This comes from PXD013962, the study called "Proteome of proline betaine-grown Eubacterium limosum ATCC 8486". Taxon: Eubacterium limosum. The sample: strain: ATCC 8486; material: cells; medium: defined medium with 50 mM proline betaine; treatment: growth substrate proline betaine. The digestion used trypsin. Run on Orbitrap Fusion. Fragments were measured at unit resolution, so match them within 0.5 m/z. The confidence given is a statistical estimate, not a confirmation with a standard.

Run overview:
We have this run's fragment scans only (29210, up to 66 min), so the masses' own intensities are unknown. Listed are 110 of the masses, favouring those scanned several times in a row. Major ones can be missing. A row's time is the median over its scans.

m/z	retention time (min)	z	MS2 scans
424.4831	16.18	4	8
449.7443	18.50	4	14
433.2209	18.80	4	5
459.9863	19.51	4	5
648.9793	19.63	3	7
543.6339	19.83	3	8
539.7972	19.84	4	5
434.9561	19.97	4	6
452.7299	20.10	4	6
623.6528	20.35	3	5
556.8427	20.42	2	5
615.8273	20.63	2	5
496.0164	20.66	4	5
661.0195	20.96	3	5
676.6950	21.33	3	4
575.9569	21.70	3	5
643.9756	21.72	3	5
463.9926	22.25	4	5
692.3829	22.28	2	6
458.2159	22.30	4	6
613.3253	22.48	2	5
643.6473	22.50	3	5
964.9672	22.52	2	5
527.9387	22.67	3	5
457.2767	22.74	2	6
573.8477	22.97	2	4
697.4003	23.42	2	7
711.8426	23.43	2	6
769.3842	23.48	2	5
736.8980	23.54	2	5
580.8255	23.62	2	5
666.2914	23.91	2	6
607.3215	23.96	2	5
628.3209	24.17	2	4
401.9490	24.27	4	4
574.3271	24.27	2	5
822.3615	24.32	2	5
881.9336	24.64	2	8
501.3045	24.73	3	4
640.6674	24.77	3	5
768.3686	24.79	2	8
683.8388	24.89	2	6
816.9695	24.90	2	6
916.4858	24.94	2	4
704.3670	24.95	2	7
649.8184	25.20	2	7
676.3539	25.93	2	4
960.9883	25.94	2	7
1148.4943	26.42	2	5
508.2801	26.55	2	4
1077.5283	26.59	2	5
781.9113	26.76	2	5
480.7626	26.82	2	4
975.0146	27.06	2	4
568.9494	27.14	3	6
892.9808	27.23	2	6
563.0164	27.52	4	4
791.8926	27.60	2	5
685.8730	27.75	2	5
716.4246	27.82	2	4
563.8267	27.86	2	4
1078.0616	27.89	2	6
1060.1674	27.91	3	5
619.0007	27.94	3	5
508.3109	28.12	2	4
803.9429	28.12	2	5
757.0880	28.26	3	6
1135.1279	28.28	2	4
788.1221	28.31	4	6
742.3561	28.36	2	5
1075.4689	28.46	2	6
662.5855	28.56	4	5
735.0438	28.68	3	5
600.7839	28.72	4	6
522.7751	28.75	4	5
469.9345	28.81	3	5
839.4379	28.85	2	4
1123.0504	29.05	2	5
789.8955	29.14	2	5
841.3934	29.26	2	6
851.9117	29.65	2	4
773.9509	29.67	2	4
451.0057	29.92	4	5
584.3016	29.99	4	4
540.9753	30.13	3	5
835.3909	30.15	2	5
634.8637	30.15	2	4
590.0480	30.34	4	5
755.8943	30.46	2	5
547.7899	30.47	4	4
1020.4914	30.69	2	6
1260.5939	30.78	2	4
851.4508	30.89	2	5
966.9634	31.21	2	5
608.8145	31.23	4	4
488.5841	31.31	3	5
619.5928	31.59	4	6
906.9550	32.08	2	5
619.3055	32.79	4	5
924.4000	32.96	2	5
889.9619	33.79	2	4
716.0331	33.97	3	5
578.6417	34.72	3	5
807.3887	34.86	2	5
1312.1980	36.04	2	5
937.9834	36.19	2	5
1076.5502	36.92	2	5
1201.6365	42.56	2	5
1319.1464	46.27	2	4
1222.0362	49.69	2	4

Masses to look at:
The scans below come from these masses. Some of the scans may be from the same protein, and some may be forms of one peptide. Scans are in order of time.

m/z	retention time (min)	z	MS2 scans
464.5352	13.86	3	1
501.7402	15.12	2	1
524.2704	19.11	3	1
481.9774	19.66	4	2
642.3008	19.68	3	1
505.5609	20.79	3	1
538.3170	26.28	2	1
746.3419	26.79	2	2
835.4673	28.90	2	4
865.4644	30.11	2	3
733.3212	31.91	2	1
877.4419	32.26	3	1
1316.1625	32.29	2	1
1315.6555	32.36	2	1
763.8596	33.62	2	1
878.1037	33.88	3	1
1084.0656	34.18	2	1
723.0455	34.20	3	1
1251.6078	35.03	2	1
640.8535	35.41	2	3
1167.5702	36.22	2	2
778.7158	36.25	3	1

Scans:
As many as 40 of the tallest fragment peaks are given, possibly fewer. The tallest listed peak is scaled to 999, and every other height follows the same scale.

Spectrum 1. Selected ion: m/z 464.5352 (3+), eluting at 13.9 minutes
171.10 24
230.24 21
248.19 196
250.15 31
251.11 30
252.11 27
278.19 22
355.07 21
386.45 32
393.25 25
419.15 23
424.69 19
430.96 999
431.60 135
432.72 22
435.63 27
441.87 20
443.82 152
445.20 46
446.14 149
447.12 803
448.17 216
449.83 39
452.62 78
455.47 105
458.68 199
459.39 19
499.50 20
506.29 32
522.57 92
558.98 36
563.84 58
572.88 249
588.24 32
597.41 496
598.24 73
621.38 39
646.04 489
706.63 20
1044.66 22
Likeliest peptide: TPGREDDDEETK
Estimated probability: 0.90
Protein: PTS glucose transporter subunit IIA (B2M23_10370, A0AAC9W2Q2)
Assigned peaks:
m/z 171.10: a(2)
m/z 230.24: y(2)-H2O
m/z 248.19: y(2)
m/z 386.45: b(7)++
m/z 430.96: y(11)+++
m/z 443.82: b(8)++
m/z 458.68: prec-H2O+++
m/z 506.29: y(4)
m/z 563.84: b(10)-H2O++
m/z 572.88: b(10)++
m/z 588.24: y(10)-H2O++
m/z 597.41: y(10)++
m/z 621.38: y(5)
m/z 646.04: y(11)++

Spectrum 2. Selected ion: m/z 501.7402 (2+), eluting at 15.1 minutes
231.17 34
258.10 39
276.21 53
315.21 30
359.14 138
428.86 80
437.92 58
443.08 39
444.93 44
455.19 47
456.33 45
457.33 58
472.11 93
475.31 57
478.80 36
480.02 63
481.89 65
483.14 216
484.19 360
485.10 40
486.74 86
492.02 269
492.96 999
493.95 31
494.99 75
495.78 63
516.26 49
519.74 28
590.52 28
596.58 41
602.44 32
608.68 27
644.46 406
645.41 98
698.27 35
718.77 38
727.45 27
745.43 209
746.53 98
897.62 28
Likeliest peptide: AGETPEAAEK
Estimated probability: 0.99
Protein: PTS glucose transporter subunit IIA (B2M23_10370, A0AAC9W2Q2)
Assigned peaks:
m/z 276.21: y(2)
m/z 359.14: b(4)
m/z 428.86: y(8)-H2O++
m/z 437.92: y(8)++
m/z 492.96: prec-H2O++
m/z 644.46: y(6)
m/z 645.41: y(6) iso1
m/z 745.43: y(7)
m/z 746.53: y(7) iso1

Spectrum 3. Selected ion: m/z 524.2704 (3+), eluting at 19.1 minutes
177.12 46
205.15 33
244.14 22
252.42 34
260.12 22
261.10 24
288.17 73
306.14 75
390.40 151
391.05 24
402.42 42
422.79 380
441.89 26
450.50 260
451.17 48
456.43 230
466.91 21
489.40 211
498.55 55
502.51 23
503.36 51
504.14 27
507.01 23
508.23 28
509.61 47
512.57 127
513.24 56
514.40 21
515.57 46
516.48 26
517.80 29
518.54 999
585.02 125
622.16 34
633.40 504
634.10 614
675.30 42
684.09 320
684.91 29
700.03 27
Likeliest peptide: GFTPHVEQGDTVKR
Estimated probability: 0.99
Protein: PTS glucose transporter subunit IIA (B2M23_10370, A0AAC9W2Q2)
Assigned peaks:
m/z 177.12: a(2)
m/z 205.15: b(2)
m/z 288.17: b(3)-H2O
m/z 306.14: b(3)
m/z 390.40: y(10)+++
m/z 422.79: y(11)+++
m/z 456.43: y(12)+++
m/z 466.91: y(8)++
m/z 503.36: y(4)
m/z 518.54: prec-H2O+++
m/z 585.02: y(10)++
m/z 633.40: y(11)++
m/z 684.09: y(12)++

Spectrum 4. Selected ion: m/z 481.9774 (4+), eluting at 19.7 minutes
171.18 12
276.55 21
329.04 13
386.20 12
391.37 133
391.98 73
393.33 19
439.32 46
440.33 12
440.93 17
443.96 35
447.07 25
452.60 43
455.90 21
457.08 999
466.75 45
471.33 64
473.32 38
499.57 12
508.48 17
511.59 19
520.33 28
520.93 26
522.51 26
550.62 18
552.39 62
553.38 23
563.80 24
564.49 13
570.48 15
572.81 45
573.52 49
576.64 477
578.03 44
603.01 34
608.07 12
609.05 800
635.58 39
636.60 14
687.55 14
Relative to scan 1, this peptide measures about 533.30 Da heavier. Recurring here: scan 1's b(8)++ and b(10)++. Shifted by that mass, divided by the ion's charge: that scan's y(11)+++ to 609.05 (y(15)+++ here).
Likeliest peptide: TPGREDDDEETKLYTR
Estimated probability: 0.99
Protein: PTS glucose transporter subunit IIA (B2M23_10370, A0AAC9W2Q2)
Assigned peaks:
m/z 391.37: y(6)++
m/z 439.32: y(3)
m/z 440.33: y(3) iso1
m/z 443.96: b(8)++
m/z 455.90: y(7)++
m/z 520.33: y(8)++
m/z 552.39: y(4)
m/z 553.38: y(4) iso1
m/z 572.81: b(10)++
m/z 576.64: y(14)+++
m/z 578.03: y(9)++
m/z 609.05: y(15)+++
m/z 635.58: y(10)++

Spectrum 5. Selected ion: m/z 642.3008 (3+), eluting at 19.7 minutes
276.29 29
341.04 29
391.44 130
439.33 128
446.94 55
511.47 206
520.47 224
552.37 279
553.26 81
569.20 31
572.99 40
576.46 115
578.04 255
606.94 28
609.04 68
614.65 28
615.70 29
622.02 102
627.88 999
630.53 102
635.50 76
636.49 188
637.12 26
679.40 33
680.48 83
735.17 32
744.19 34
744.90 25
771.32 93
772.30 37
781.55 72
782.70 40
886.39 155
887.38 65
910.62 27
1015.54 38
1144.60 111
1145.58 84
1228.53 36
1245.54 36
Same neutral mass as scan 4, in a different charge state and at about the same time. Recurring here: scan 4's b(10)++, y(3), y(4), y(6)++, y(8)++, y(9)++, y(10)++ and y(14)+++.
Likeliest peptide: TPGREDDDEETKLYTR
Estimated probability: 0.99
Protein: PTS glucose transporter subunit IIA (B2M23_10370, A0AAC9W2Q2)
Assigned peaks:
m/z 276.29: y(2)
m/z 391.44: y(6)++
m/z 439.33: y(3)
m/z 511.47: y(8)-H2O++
m/z 520.47: y(8)++
m/z 552.37: y(4)
m/z 553.26: y(4) iso1
m/z 572.99: b(10)++
m/z 576.46: y(14)+++
m/z 578.04: y(9)++
m/z 635.50: y(10)++
m/z 636.49: prec-H2O+++
m/z 680.48: y(5)
m/z 744.19: b(13)++
m/z 771.32: b(7)
m/z 772.30: b(7) iso1
m/z 781.55: y(6)
m/z 782.70: y(6) iso1
m/z 886.39: b(8)
m/z 887.38: b(8) iso1
m/z 910.62: y(7)
m/z 1015.54: b(9)
m/z 1144.60: b(10)
m/z 1145.58: b(10) iso1
m/z 1228.53: b(11)-NH3
m/z 1245.54: b(11)

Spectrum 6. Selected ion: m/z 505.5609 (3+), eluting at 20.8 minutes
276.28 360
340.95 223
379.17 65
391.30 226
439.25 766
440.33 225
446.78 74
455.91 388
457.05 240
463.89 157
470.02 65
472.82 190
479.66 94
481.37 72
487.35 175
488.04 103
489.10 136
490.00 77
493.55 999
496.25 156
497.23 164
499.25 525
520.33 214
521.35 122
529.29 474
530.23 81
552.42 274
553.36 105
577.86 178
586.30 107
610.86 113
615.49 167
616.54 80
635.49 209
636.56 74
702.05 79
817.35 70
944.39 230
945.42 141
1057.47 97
Likeliest peptide: EDDDEETKLYTR selected as M+1
Estimated probability: 0.99
Protein: PTS glucose transporter subunit IIA (B2M23_10370, A0AAC9W2Q2)
Assigned peaks:
m/z 276.28: y(2)
m/z 340.95: y(5)++
m/z 391.30: y(6)++
m/z 439.25: y(3)
m/z 440.33: y(3) iso1
m/z 446.78: y(7)-H2O++
m/z 455.91: y(7)++
m/z 472.82: b(8)-H2O++
m/z 499.25: prec-H2O+++
m/z 520.33: y(8)++
m/z 529.29: b(9)-H2O++
m/z 552.42: y(4)
m/z 553.36: y(4) iso1
m/z 577.86: y(9)++
m/z 586.30: b(5)-H2O
m/z 610.86: b(10)-H2O++
m/z 635.49: y(10)++
m/z 944.39: b(8)-H2O
m/z 945.42: b(8)-H2O iso1
m/z 1057.47: b(9)-H2O

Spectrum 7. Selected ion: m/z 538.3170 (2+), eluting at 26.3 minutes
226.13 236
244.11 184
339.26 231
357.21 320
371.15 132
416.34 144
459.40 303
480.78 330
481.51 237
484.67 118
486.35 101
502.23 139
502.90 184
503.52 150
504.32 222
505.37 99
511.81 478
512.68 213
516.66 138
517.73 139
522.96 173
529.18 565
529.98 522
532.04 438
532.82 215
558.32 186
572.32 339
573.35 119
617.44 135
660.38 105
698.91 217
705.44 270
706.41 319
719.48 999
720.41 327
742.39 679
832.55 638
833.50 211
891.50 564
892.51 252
Likeliest peptide: DKIFGVLQR
Estimated probability: 0.99
Protein: PTS glucose transporter subunit IIA (B2M23_10370, A0AAC9W2Q2)
Assigned peaks:
m/z 226.13: b(2)-H2O
m/z 244.11: b(2)
m/z 339.26: b(3)-H2O
m/z 357.21: b(3)
m/z 416.34: y(3)
m/z 480.78: y(8)++
m/z 486.35: b(4)-H2O
m/z 504.32: b(4)
m/z 505.37: b(4) iso1
m/z 529.18: prec-H2O++
m/z 572.32: y(5)
m/z 573.35: y(5) iso1
m/z 660.38: b(6)
m/z 719.48: y(6)
m/z 720.41: y(6) iso1
m/z 832.55: y(7)
m/z 833.50: y(7) iso1

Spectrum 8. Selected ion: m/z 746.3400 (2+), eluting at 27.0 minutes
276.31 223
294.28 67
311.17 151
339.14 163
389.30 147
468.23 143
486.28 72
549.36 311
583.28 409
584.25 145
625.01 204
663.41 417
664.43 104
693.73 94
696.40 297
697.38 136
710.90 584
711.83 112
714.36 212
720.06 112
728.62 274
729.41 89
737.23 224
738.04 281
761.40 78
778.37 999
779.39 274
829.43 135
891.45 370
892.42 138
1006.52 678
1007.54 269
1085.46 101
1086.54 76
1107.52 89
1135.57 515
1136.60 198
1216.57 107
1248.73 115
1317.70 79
Likeliest peptide: ENIEDLDNC(+57.02)ITR
Estimated probability: 0.99
Protein: PTS glucose transporter subunit IIA (B2M23_10370, A0AAC9W2Q2)
Assigned peaks:
m/z 276.31: y(2)
m/z 339.14: b(3)-H2O
m/z 389.30: y(3)
m/z 468.23: b(4)-H2O
m/z 486.28: b(4)
m/z 549.36: y(4)
m/z 583.28: b(5)-H2O
m/z 625.01: y(10)++
m/z 663.41: y(5)
m/z 664.43: y(5) iso1
m/z 696.40: b(6)-H2O
m/z 714.36: b(6)
m/z 737.23: prec-H2O++
m/z 761.40: y(6)-NH3
m/z 778.37: y(6)
m/z 779.39: y(6) iso1
m/z 829.43: b(7)
m/z 891.45: y(7)
m/z 892.42: y(7) iso1
m/z 1006.52: y(8)
m/z 1007.54: y(8) iso1
m/z 1085.46: b(9)-H2O
m/z 1135.57: y(9)
m/z 1136.60: y(9) iso1
m/z 1216.57: b(10)
m/z 1248.73: y(10)
m/z 1317.70: b(11)

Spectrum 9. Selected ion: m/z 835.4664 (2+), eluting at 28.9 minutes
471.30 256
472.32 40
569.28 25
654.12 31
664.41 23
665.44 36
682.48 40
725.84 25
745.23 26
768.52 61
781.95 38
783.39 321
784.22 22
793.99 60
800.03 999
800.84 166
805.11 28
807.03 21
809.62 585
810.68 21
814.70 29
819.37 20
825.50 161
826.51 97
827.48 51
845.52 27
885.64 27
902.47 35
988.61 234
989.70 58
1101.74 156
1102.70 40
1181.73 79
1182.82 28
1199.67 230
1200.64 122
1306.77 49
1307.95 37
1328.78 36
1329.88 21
Likeliest peptide: GQGVQVIYGPTVPNIK
Estimated probability: 0.99
Protein: PTS glucose transporter subunit IIA (B2M23_10370, A0AAC9W2Q2)
Assigned peaks:
m/z 471.30: y(4)
m/z 472.32: y(4) iso1
m/z 569.28: b(6)
m/z 664.41: b(7)-H2O
m/z 665.44: b(7)-NH3
m/z 682.48: b(7)
m/z 768.52: y(7)
m/z 807.03: y(15)++
m/z 825.50: y(8)
m/z 845.52: b(8)
m/z 902.47: b(9)
m/z 988.61: y(9)
m/z 989.70: y(9) iso1
m/z 1101.74: y(10)
m/z 1102.70: y(10) iso1
m/z 1181.73: b(12)-H2O
m/z 1182.82: b(12)-H2O iso1
m/z 1199.67: b(12)
m/z 1328.78: y(12)
m/z 1329.88: y(12) iso1

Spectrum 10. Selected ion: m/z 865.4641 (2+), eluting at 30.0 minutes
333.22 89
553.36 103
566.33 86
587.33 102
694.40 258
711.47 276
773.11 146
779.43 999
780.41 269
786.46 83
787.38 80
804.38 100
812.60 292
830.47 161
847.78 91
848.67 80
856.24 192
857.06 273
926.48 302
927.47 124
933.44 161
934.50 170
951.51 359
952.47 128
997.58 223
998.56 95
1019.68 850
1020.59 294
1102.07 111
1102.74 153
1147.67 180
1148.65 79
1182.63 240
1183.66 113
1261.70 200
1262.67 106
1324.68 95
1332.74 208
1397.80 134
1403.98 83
Likeliest peptide: AAALAANQPFTEIVASR
Estimated probability: 0.90
Protein: PTS glucose transporter subunit IIA (B2M23_10370, A0AAC9W2Q2)
Assigned peaks:
m/z 333.22: y(3)
m/z 566.33: b(7)-NH3
m/z 694.40: b(8)-NH3
m/z 711.47: b(8)
m/z 1019.68: y(9)
m/z 1020.59: y(9) iso1
m/z 1147.67: y(10)
m/z 1148.65: y(10) iso1
m/z 1261.70: y(11)
m/z 1262.67: y(11) iso1
m/z 1332.74: y(12)
m/z 1397.80: b(14)

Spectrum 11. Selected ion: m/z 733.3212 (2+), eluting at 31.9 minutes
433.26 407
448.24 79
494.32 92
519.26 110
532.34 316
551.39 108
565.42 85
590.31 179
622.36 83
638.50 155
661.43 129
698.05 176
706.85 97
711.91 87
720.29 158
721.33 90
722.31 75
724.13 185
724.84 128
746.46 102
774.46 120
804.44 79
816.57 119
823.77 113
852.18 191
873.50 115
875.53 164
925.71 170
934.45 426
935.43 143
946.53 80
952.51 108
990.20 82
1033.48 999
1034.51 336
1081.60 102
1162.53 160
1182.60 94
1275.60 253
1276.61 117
Likeliest peptide: GDVTTDMDVVEIDG
Estimated probability: 0.90
Protein: PTS glucose transporter subunit IIA (B2M23_10370, A0AAC9W2Q2)
Assigned peaks:
m/z 433.26: y(4)
m/z 532.34: y(5)
m/z 720.29: b(7)
m/z 721.33: b(7) iso1
m/z 746.46: y(7)
m/z 934.45: b(9)
m/z 935.43: b(9) iso1
m/z 1033.48: b(10)
m/z 1034.51: b(10) iso1
m/z 1162.53: b(11)
m/z 1275.60: b(12)
m/z 1276.61: b(12) iso1

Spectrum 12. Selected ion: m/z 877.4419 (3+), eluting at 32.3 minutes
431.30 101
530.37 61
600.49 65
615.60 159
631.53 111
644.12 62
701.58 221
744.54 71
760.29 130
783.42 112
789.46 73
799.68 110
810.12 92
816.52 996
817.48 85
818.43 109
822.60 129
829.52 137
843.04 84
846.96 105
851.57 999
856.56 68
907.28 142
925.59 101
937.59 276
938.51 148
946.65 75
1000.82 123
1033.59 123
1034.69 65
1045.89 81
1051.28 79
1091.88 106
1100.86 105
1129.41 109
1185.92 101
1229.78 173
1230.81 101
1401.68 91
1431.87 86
Likeliest peptide: KNSGGAESSPGAGVSDPVSAMITVGLGGK
Estimated probability: 0.99
Protein: PTS glucose transporter subunit IIA (B2M23_10370, A0AAC9W2Q2)
Assigned peaks:
m/z 431.30: y(5)
m/z 530.37: y(6)
m/z 600.49: b(14)++
m/z 615.60: y(13)++
m/z 631.53: y(7)
m/z 644.12: b(15)++
m/z 701.58: b(16)++
m/z 744.54: y(8)
m/z 799.68: b(18)++
m/z 818.43: b(9)
m/z 843.04: b(19)++
m/z 907.28: y(20)++
m/z 946.65: y(10)
m/z 1000.82: b(22)++
m/z 1033.59: y(11)
m/z 1034.69: y(11) iso1
m/z 1051.28: b(23)++
m/z 1100.86: b(24)++
m/z 1129.41: b(25)++
m/z 1185.92: b(26)++ or y(27)-H2O++
m/z 1229.78: y(13)
m/z 1230.81: y(13) iso1
m/z 1401.68: b(16)
m/z 1431.87: y(15)

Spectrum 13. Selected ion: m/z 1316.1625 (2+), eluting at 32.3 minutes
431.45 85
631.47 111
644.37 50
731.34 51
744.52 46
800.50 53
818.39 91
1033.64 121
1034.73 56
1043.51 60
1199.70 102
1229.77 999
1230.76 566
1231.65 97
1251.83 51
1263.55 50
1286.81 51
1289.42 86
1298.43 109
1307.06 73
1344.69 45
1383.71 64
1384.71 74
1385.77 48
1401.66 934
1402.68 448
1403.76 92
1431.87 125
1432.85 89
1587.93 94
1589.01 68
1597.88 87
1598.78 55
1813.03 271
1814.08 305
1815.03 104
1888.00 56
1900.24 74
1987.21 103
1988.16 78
Likeliest peptide: KNSGGAESSPGAGVSDPVSAMITVGLGGK selected as M+1
Estimated probability: 0.90
Protein: PTS glucose transporter subunit IIA (B2M23_10370, A0AAC9W2Q2)
Assigned peaks:
m/z 431.45: y(5)
m/z 631.47: y(7)
m/z 644.37: b(7)
m/z 731.34: b(8)
m/z 744.52: y(8)
m/z 800.50: b(9)-H2O
m/z 818.39: b(9)
m/z 1033.64: y(11)
m/z 1034.73: y(11) iso1
m/z 1043.51: b(12)
m/z 1199.70: b(14)
m/z 1229.77: y(13)
m/z 1230.76: y(13) iso1
m/z 1251.83: y(28)++
m/z 1286.81: b(15)
m/z 1344.69: y(14)
m/z 1383.71: b(16)-H2O
m/z 1384.71: b(16)-NH3
m/z 1385.77: b(16)-NH3 iso1
m/z 1401.66: b(16)
m/z 1402.68: b(16) iso1
m/z 1431.87: y(15)
m/z 1432.85: y(15) iso1
m/z 1587.93: y(17)
m/z 1589.01: y(17) iso1
m/z 1597.88: b(18)
m/z 1598.78: b(18) iso1
m/z 1813.03: y(20)
m/z 1814.08: y(20) iso1
m/z 1900.24: y(21)
m/z 1987.21: y(22)
m/z 1988.16: y(22) iso1

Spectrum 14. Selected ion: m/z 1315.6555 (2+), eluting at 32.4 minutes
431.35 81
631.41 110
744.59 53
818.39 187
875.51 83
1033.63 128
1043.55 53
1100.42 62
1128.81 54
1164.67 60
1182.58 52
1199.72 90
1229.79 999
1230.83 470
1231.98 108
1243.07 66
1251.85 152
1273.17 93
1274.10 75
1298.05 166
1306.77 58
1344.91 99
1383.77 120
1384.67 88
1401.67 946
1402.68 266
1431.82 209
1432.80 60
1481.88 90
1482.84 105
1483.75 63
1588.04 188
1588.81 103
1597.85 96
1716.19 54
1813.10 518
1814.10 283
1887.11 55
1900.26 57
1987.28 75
Same neutral mass as scan 12, in a different charge state and at about the same time. Shared peaks include that scan's b(9), b(16), y(5), y(7), y(8), y(11), y(13) and y(15).
Likeliest peptide: KNSGGAESSPGAGVSDPVSAMITVGLGGK
Estimated probability: 0.99
Protein: PTS glucose transporter subunit IIA (B2M23_10370, A0AAC9W2Q2)
Assigned peaks:
m/z 431.35: y(5)
m/z 631.41: y(7)
m/z 744.59: y(8)
m/z 818.39: b(9)
m/z 875.51: y(9)
m/z 1033.63: y(11)
m/z 1043.55: b(12)
m/z 1182.58: b(14)-NH3
m/z 1199.72: b(14)
m/z 1229.79: y(13)
m/z 1230.83: y(13) iso1
m/z 1251.85: y(28)++
m/z 1306.77: prec-H2O++
m/z 1344.91: y(14)
m/z 1383.77: b(16)-H2O
m/z 1401.67: b(16)
m/z 1402.68: b(16) iso1
m/z 1431.82: y(15)
m/z 1432.80: y(15) iso1
m/z 1481.88: b(17)-NH3
m/z 1588.04: y(17)
m/z 1597.85: b(18)
m/z 1813.10: y(20)
m/z 1814.10: y(20) iso1
m/z 1887.11: b(21)
m/z 1900.26: y(21)
m/z 1987.28: y(22)

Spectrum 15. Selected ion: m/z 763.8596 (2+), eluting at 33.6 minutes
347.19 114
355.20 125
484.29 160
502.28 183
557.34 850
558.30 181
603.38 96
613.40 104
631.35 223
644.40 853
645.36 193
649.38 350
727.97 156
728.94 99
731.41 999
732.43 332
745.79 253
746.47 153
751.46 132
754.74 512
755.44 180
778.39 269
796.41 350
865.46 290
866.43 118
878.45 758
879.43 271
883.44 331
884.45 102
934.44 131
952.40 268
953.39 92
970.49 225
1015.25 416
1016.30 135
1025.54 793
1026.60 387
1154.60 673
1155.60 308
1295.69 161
Likeliest peptide: N(+0.98)GTVEFFSSPIDGR
Estimated probability: 0.98
Protein: PTS glucose transporter subunit IIA (B2M23_10370, A0AAC9W2Q2)
Assigned peaks:
m/z 347.19: y(3)
m/z 355.20: b(4)-H2O
m/z 484.29: b(5)-H2O
m/z 502.28: b(5)
m/z 557.34: y(5)
m/z 558.30: y(5) iso1
m/z 631.35: b(6)-H2O
m/z 644.40: y(6)
m/z 645.36: y(6) iso1
m/z 649.38: b(6)
m/z 731.41: y(7)
m/z 732.43: y(7) iso1
m/z 754.74: prec-H2O++
m/z 778.39: b(7)-H2O
m/z 796.41: b(7)
m/z 865.46: b(8)-H2O
m/z 878.45: y(8)
m/z 879.43: y(8) iso1
m/z 883.44: b(8)
m/z 884.45: b(8) iso1
m/z 952.40: b(9)-H2O
m/z 953.39: b(9)-H2O iso1
m/z 970.49: b(9)
m/z 1025.54: y(9)
m/z 1026.60: y(9) iso1
m/z 1154.60: y(10)
m/z 1155.60: y(10) iso1
m/z 1295.69: b(12)

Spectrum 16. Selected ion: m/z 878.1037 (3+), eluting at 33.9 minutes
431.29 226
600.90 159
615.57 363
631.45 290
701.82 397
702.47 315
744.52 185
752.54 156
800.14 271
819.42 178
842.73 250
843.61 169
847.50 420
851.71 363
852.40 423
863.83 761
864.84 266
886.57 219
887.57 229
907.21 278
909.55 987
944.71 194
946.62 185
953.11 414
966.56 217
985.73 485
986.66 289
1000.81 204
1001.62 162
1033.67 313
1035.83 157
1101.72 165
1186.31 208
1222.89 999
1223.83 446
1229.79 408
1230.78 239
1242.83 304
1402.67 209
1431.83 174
Likeliest peptide: KN(+0.98)SGGAESSPGAGVSDPVSAMITVGLGGK selected as M+1
Estimated probability: 0.90
Protein: PTS glucose transporter subunit IIA (B2M23_10370, A0AAC9W2Q2)
Assigned peaks:
m/z 431.29: y(5)
m/z 600.90: b(14)++
m/z 615.57: y(13)++
m/z 631.45: y(7)
m/z 701.82: b(16)++
m/z 744.52: y(8)
m/z 800.14: b(18)++
m/z 819.42: b(9)
m/z 907.21: y(20)++
m/z 944.71: b(21)++
m/z 946.62: y(10)
m/z 1000.81: b(22)++
m/z 1033.67: y(11)
m/z 1186.31: b(26)++
m/z 1229.79: y(13)
m/z 1230.78: y(13) iso1
m/z 1402.67: b(16)
m/z 1431.83: y(15)

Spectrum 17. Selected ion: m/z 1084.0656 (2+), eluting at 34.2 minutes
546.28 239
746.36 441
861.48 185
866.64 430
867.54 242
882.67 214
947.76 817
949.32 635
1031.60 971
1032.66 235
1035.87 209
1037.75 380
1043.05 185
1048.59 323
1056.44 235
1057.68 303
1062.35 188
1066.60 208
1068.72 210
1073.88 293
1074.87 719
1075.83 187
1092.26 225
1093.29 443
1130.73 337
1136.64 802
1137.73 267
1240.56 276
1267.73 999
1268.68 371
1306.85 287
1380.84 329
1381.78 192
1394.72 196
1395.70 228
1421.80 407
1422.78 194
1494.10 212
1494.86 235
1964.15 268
Likeliest peptide: SADGTELLIHVGIDTVNLDGK
Estimated probability: 0.99
Protein: PTS glucose transporter subunit IIA (B2M23_10370, A0AAC9W2Q2)
Assigned peaks:
m/z 546.28: y(5)
m/z 746.36: y(7)
m/z 861.48: y(8)
m/z 882.67: b(9)-H2O
m/z 947.76: y(18)++
m/z 1031.60: y(10)
m/z 1032.66: y(10) iso1
m/z 1037.75: b(10)
m/z 1074.87: prec-H2O++
m/z 1130.73: y(11)
m/z 1136.64: b(11)
m/z 1137.73: b(11) iso1
m/z 1267.73: y(12)
m/z 1268.68: y(12) iso1
m/z 1306.85: b(13)
m/z 1380.84: y(13)
m/z 1381.78: y(13) iso1
m/z 1421.80: b(14)
m/z 1422.78: b(14) iso1
m/z 1494.10: y(14)
m/z 1494.86: a(15)
m/z 1964.15: b(19)

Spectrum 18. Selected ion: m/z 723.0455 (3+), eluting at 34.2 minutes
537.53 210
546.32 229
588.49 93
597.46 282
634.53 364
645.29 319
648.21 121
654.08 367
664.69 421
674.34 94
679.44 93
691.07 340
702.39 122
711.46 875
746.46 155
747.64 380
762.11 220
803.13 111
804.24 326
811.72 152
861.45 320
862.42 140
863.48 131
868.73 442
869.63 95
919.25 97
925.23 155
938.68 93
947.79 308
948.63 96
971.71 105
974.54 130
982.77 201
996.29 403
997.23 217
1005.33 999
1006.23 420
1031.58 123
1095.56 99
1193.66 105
Same neutral mass as scan 17, in a different charge state and at about the same time. Shared peaks include scan 17's y(5), y(7), y(8), y(10) and y(18)++.
Likeliest peptide: SADGTELLIHVGIDTVNLDGK
Estimated probability: 0.99
Protein: PTS glucose transporter subunit IIA (B2M23_10370, A0AAC9W2Q2)
Assigned peaks:
m/z 546.32: y(5)
m/z 588.49: b(12)-H2O++
m/z 597.46: b(12)++
m/z 634.53: y(12)++
m/z 645.29: y(6)
m/z 654.08: b(13)++
m/z 674.34: b(7)
m/z 691.07: y(13)++
m/z 702.39: b(14)-H2O++
m/z 711.46: b(14)++
m/z 746.46: y(7)
m/z 747.64: y(14)++
m/z 762.11: b(15)++
m/z 804.24: y(15)++
m/z 811.72: b(16)++
m/z 861.45: y(8)
m/z 862.42: y(8) iso1
m/z 868.73: y(16)++ or b(17)++
m/z 919.25: y(17)++
m/z 925.23: b(18)++
m/z 938.68: y(18)-H2O++
m/z 947.79: y(18)++
m/z 974.54: y(9)
m/z 982.77: b(19)++
m/z 1005.33: y(19)++
m/z 1031.58: y(10)
m/z 1193.66: b(12)

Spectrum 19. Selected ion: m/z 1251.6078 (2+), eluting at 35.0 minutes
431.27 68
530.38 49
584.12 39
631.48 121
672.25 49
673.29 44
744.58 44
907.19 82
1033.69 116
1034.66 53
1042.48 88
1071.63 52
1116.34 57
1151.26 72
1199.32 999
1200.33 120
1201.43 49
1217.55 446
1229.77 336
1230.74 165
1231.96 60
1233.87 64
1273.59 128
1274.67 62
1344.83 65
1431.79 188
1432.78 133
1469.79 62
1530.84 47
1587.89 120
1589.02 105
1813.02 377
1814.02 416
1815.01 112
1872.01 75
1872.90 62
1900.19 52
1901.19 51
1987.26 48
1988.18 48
Compared with scan 14, this peptide measures about 128.10 Da lighter. The peaks in common include that scan's y(11), y(13), y(14), y(15), y(17), y(20), y(21) and y(22). Moved by the same mass: that scan's b(14) to 1071.63 (b(13) here), b(16) to 1273.59 (b(15) here), b(18) to 1469.79 (b(17) here).
Likeliest peptide: NSGGAESSPGAGVSDPVSAMITVGLGGK
Estimated probability: 0.99
Protein: PTS glucose transporter subunit IIA (B2M23_10370, A0AAC9W2Q2)
Assigned peaks:
m/z 431.27: y(5)
m/z 530.38: y(6)
m/z 631.48: y(7)
m/z 672.25: b(8)-H2O
m/z 744.58: y(8)
m/z 907.19: y(20)++
m/z 1033.69: y(11)
m/z 1034.66: y(11) iso1
m/z 1071.63: b(13)
m/z 1151.26: y(26)++
m/z 1229.77: y(13)
m/z 1230.74: y(13) iso1
m/z 1273.59: b(15)
m/z 1274.67: b(15) iso1
m/z 1344.83: y(14)
m/z 1431.79: y(15)
m/z 1432.78: y(15) iso1
m/z 1469.79: b(17)
m/z 1530.84: y(16)
m/z 1587.89: y(17)
m/z 1589.02: y(17) iso1
m/z 1813.02: y(20)
m/z 1814.02: y(20) iso1
m/z 1872.01: b(21)
m/z 1872.90: b(21) iso1
m/z 1900.19: y(21)
m/z 1901.19: y(21) iso1
m/z 1987.26: y(22)
m/z 1988.18: y(22) iso1

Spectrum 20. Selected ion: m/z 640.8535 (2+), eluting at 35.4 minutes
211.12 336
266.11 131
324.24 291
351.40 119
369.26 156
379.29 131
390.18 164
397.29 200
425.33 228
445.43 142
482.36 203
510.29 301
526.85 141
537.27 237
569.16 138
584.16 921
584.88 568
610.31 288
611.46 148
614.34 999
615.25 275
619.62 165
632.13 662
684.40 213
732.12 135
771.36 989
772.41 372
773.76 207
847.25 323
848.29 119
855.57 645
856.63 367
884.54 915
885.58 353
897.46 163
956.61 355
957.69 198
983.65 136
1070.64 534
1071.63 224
Likeliest peptide: LPSVISFFGGTR
Estimated probability: 0.99
Protein: PTS glucose transporter subunit IIA (B2M23_10370, A0AAC9W2Q2)
Assigned peaks:
m/z 211.12: b(2)
m/z 369.26: a(4)
m/z 379.29: b(4)-H2O
m/z 390.18: y(4)
m/z 397.29: b(4)
m/z 482.36: a(5)
m/z 510.29: b(5)
m/z 526.85: y(10)-H2O++
m/z 537.27: y(5)
m/z 632.13: prec-H2O++
m/z 684.40: y(6)
m/z 771.36: y(7)
m/z 772.41: y(7) iso1
m/z 884.54: y(8)
m/z 885.58: y(8) iso1
m/z 983.65: y(9)
m/z 1070.64: y(10)
m/z 1071.63: y(10) iso1

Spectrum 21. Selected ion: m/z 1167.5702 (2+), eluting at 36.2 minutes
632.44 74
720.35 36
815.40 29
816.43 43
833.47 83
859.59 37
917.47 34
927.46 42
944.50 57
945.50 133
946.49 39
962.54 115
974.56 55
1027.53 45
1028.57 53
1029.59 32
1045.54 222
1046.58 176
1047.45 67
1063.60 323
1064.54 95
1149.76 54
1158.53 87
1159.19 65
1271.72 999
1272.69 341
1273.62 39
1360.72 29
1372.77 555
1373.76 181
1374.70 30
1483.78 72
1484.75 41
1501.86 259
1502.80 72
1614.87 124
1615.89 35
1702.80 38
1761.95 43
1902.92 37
Likeliest peptide: SNLEEFLETPEADNLSLDVAK
Estimated probability: 0.99
Protein: PTS glucose transporter subunit IIA (B2M23_10370, A0AAC9W2Q2)
Assigned peaks:
m/z 632.44: y(6)
m/z 720.35: b(6)
m/z 815.40: b(7)-H2O
m/z 816.43: b(7)-NH3
m/z 833.47: b(7)
m/z 859.59: y(8)
m/z 944.50: b(8)-H2O
m/z 945.50: b(8)-NH3
m/z 946.49: b(8)-NH3 iso1
m/z 962.54: b(8)
m/z 974.56: y(9)
m/z 1027.53: y(10)-H2O
m/z 1028.57: y(10)-NH3
m/z 1029.59: y(10)-NH3 iso1
m/z 1045.54: b(9)-H2O or y(10)
m/z 1063.60: b(9)
m/z 1064.54: b(9) iso1
m/z 1158.53: prec-H2O++
m/z 1271.72: y(12)
m/z 1272.69: y(12) iso1
m/z 1360.72: b(12)
m/z 1372.77: y(13)
m/z 1373.76: y(13) iso1
m/z 1483.78: y(14)-H2O
m/z 1501.86: y(14)
m/z 1502.80: y(14) iso1
m/z 1614.87: y(15)
m/z 1615.89: y(15) iso1
m/z 1702.80: b(15)
m/z 1761.95: y(16)
m/z 1902.92: b(17)

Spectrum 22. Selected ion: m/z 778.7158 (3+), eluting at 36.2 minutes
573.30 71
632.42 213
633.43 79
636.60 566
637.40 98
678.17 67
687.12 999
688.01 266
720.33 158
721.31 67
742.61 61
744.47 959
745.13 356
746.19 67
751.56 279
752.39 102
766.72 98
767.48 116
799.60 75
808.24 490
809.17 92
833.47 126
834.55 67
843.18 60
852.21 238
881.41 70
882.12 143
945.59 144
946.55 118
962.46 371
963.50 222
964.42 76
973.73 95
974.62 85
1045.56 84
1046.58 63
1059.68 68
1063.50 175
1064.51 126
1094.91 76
The same neutral mass as scan 21, at another charge and at about the same time. Recurring here: that scan's b(6), b(7), b(8), b(9) and y(6).
Likeliest peptide: SNLEEFLETPEADNLSLDVAK
Estimated probability: 0.99
Protein: PTS glucose transporter subunit IIA (B2M23_10370, A0AAC9W2Q2)
Assigned peaks:
m/z 573.30: b(5)
m/z 632.42: y(6)
m/z 633.43: y(6) iso1
m/z 636.60: y(12)++
m/z 687.12: y(13)++
m/z 720.33: b(6)
m/z 721.31: b(6) iso1
m/z 751.56: y(14)++
m/z 808.24: y(15)++
m/z 833.47: b(7)
m/z 834.55: b(7) iso1
m/z 852.21: b(15)++
m/z 881.41: y(16)++
m/z 962.46: b(8)
m/z 963.50: b(8) iso1
m/z 1045.56: y(10)
m/z 1063.50: b(9)
m/z 1064.51: b(9) iso1

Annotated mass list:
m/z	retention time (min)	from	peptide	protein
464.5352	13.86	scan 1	TPGREDDDEETK	PTS glucose transporter subunit IIA (A0AAC9W2Q2)
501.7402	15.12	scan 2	AGETPEAAEK	PTS glucose transporter subunit IIA (A0AAC9W2Q2)
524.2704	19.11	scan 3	GFTPHVEQGDTVKR	PTS glucose transporter subunit IIA (A0AAC9W2Q2)
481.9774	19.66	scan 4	TPGREDDDEETKLYTR	PTS glucose transporter subunit IIA (A0AAC9W2Q2)
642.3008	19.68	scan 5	TPGREDDDEETKLYTR	PTS glucose transporter subunit IIA (A0AAC9W2Q2)
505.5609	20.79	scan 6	EDDDEETKLYTR selected as M+1	PTS glucose transporter subunit IIA (A0AAC9W2Q2)
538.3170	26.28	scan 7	DKIFGVLQR	PTS glucose transporter subunit IIA (A0AAC9W2Q2)
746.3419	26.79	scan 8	ENIEDLDNC(+57.02)ITR	PTS glucose transporter subunit IIA (A0AAC9W2Q2)
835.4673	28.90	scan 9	GQGVQVIYGPTVPNIK	PTS glucose transporter subunit IIA (A0AAC9W2Q2)
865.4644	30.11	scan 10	AAALAANQPFTEIVASR	PTS glucose transporter subunit IIA (A0AAC9W2Q2)
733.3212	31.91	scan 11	GDVTTDMDVVEIDG	PTS glucose transporter subunit IIA (A0AAC9W2Q2)
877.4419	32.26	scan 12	KNSGGAESSPGAGVSDPVSAMITVGLGGK	PTS glucose transporter subunit IIA (A0AAC9W2Q2)
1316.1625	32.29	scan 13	KNSGGAESSPGAGVSDPVSAMITVGLGGK selected as M+1	PTS glucose transporter subunit IIA (A0AAC9W2Q2)
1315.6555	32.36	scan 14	KNSGGAESSPGAGVSDPVSAMITVGLGGK	PTS glucose transporter subunit IIA (A0AAC9W2Q2)
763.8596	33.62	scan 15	N(+0.98)GTVEFFSSPIDGR	PTS glucose transporter subunit IIA (A0AAC9W2Q2)
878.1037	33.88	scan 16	KN(+0.98)SGGAESSPGAGVSDPVSAMITVGLGGK selected as M+1	PTS glucose transporter subunit IIA (A0AAC9W2Q2)
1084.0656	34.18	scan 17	SADGTELLIHVGIDTVNLDGK	PTS glucose transporter subunit IIA (A0AAC9W2Q2)
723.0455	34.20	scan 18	SADGTELLIHVGIDTVNLDGK	PTS glucose transporter subunit IIA (A0AAC9W2Q2)
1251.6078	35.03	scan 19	NSGGAESSPGAGVSDPVSAMITVGLGGK	PTS glucose transporter subunit IIA (A0AAC9W2Q2)
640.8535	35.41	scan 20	LPSVISFFGGTR	PTS glucose transporter subunit IIA (A0AAC9W2Q2)
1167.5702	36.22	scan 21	SNLEEFLETPEADNLSLDVAK	PTS glucose transporter subunit IIA (A0AAC9W2Q2)
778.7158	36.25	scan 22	SNLEEFLETPEADNLSLDVAK	PTS glucose transporter subunit IIA (A0AAC9W2Q2)

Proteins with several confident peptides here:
- Scans 1, 2, 3, 4, 5, 6, 7, 8, 9, 10, 11, 12, 13, 14, 15, 16, 17, 18, 19, 20, 21 and 22: 16 peptides of PTS glucose transporter subunit IIA (B2M23_10370, A0AAC9W2Q2). These scans cover residues 3-11, 134-150, 192-203, 449-464, 471-511, 539-575, 581-604, 656-690 and 730-743 of its 743 residues.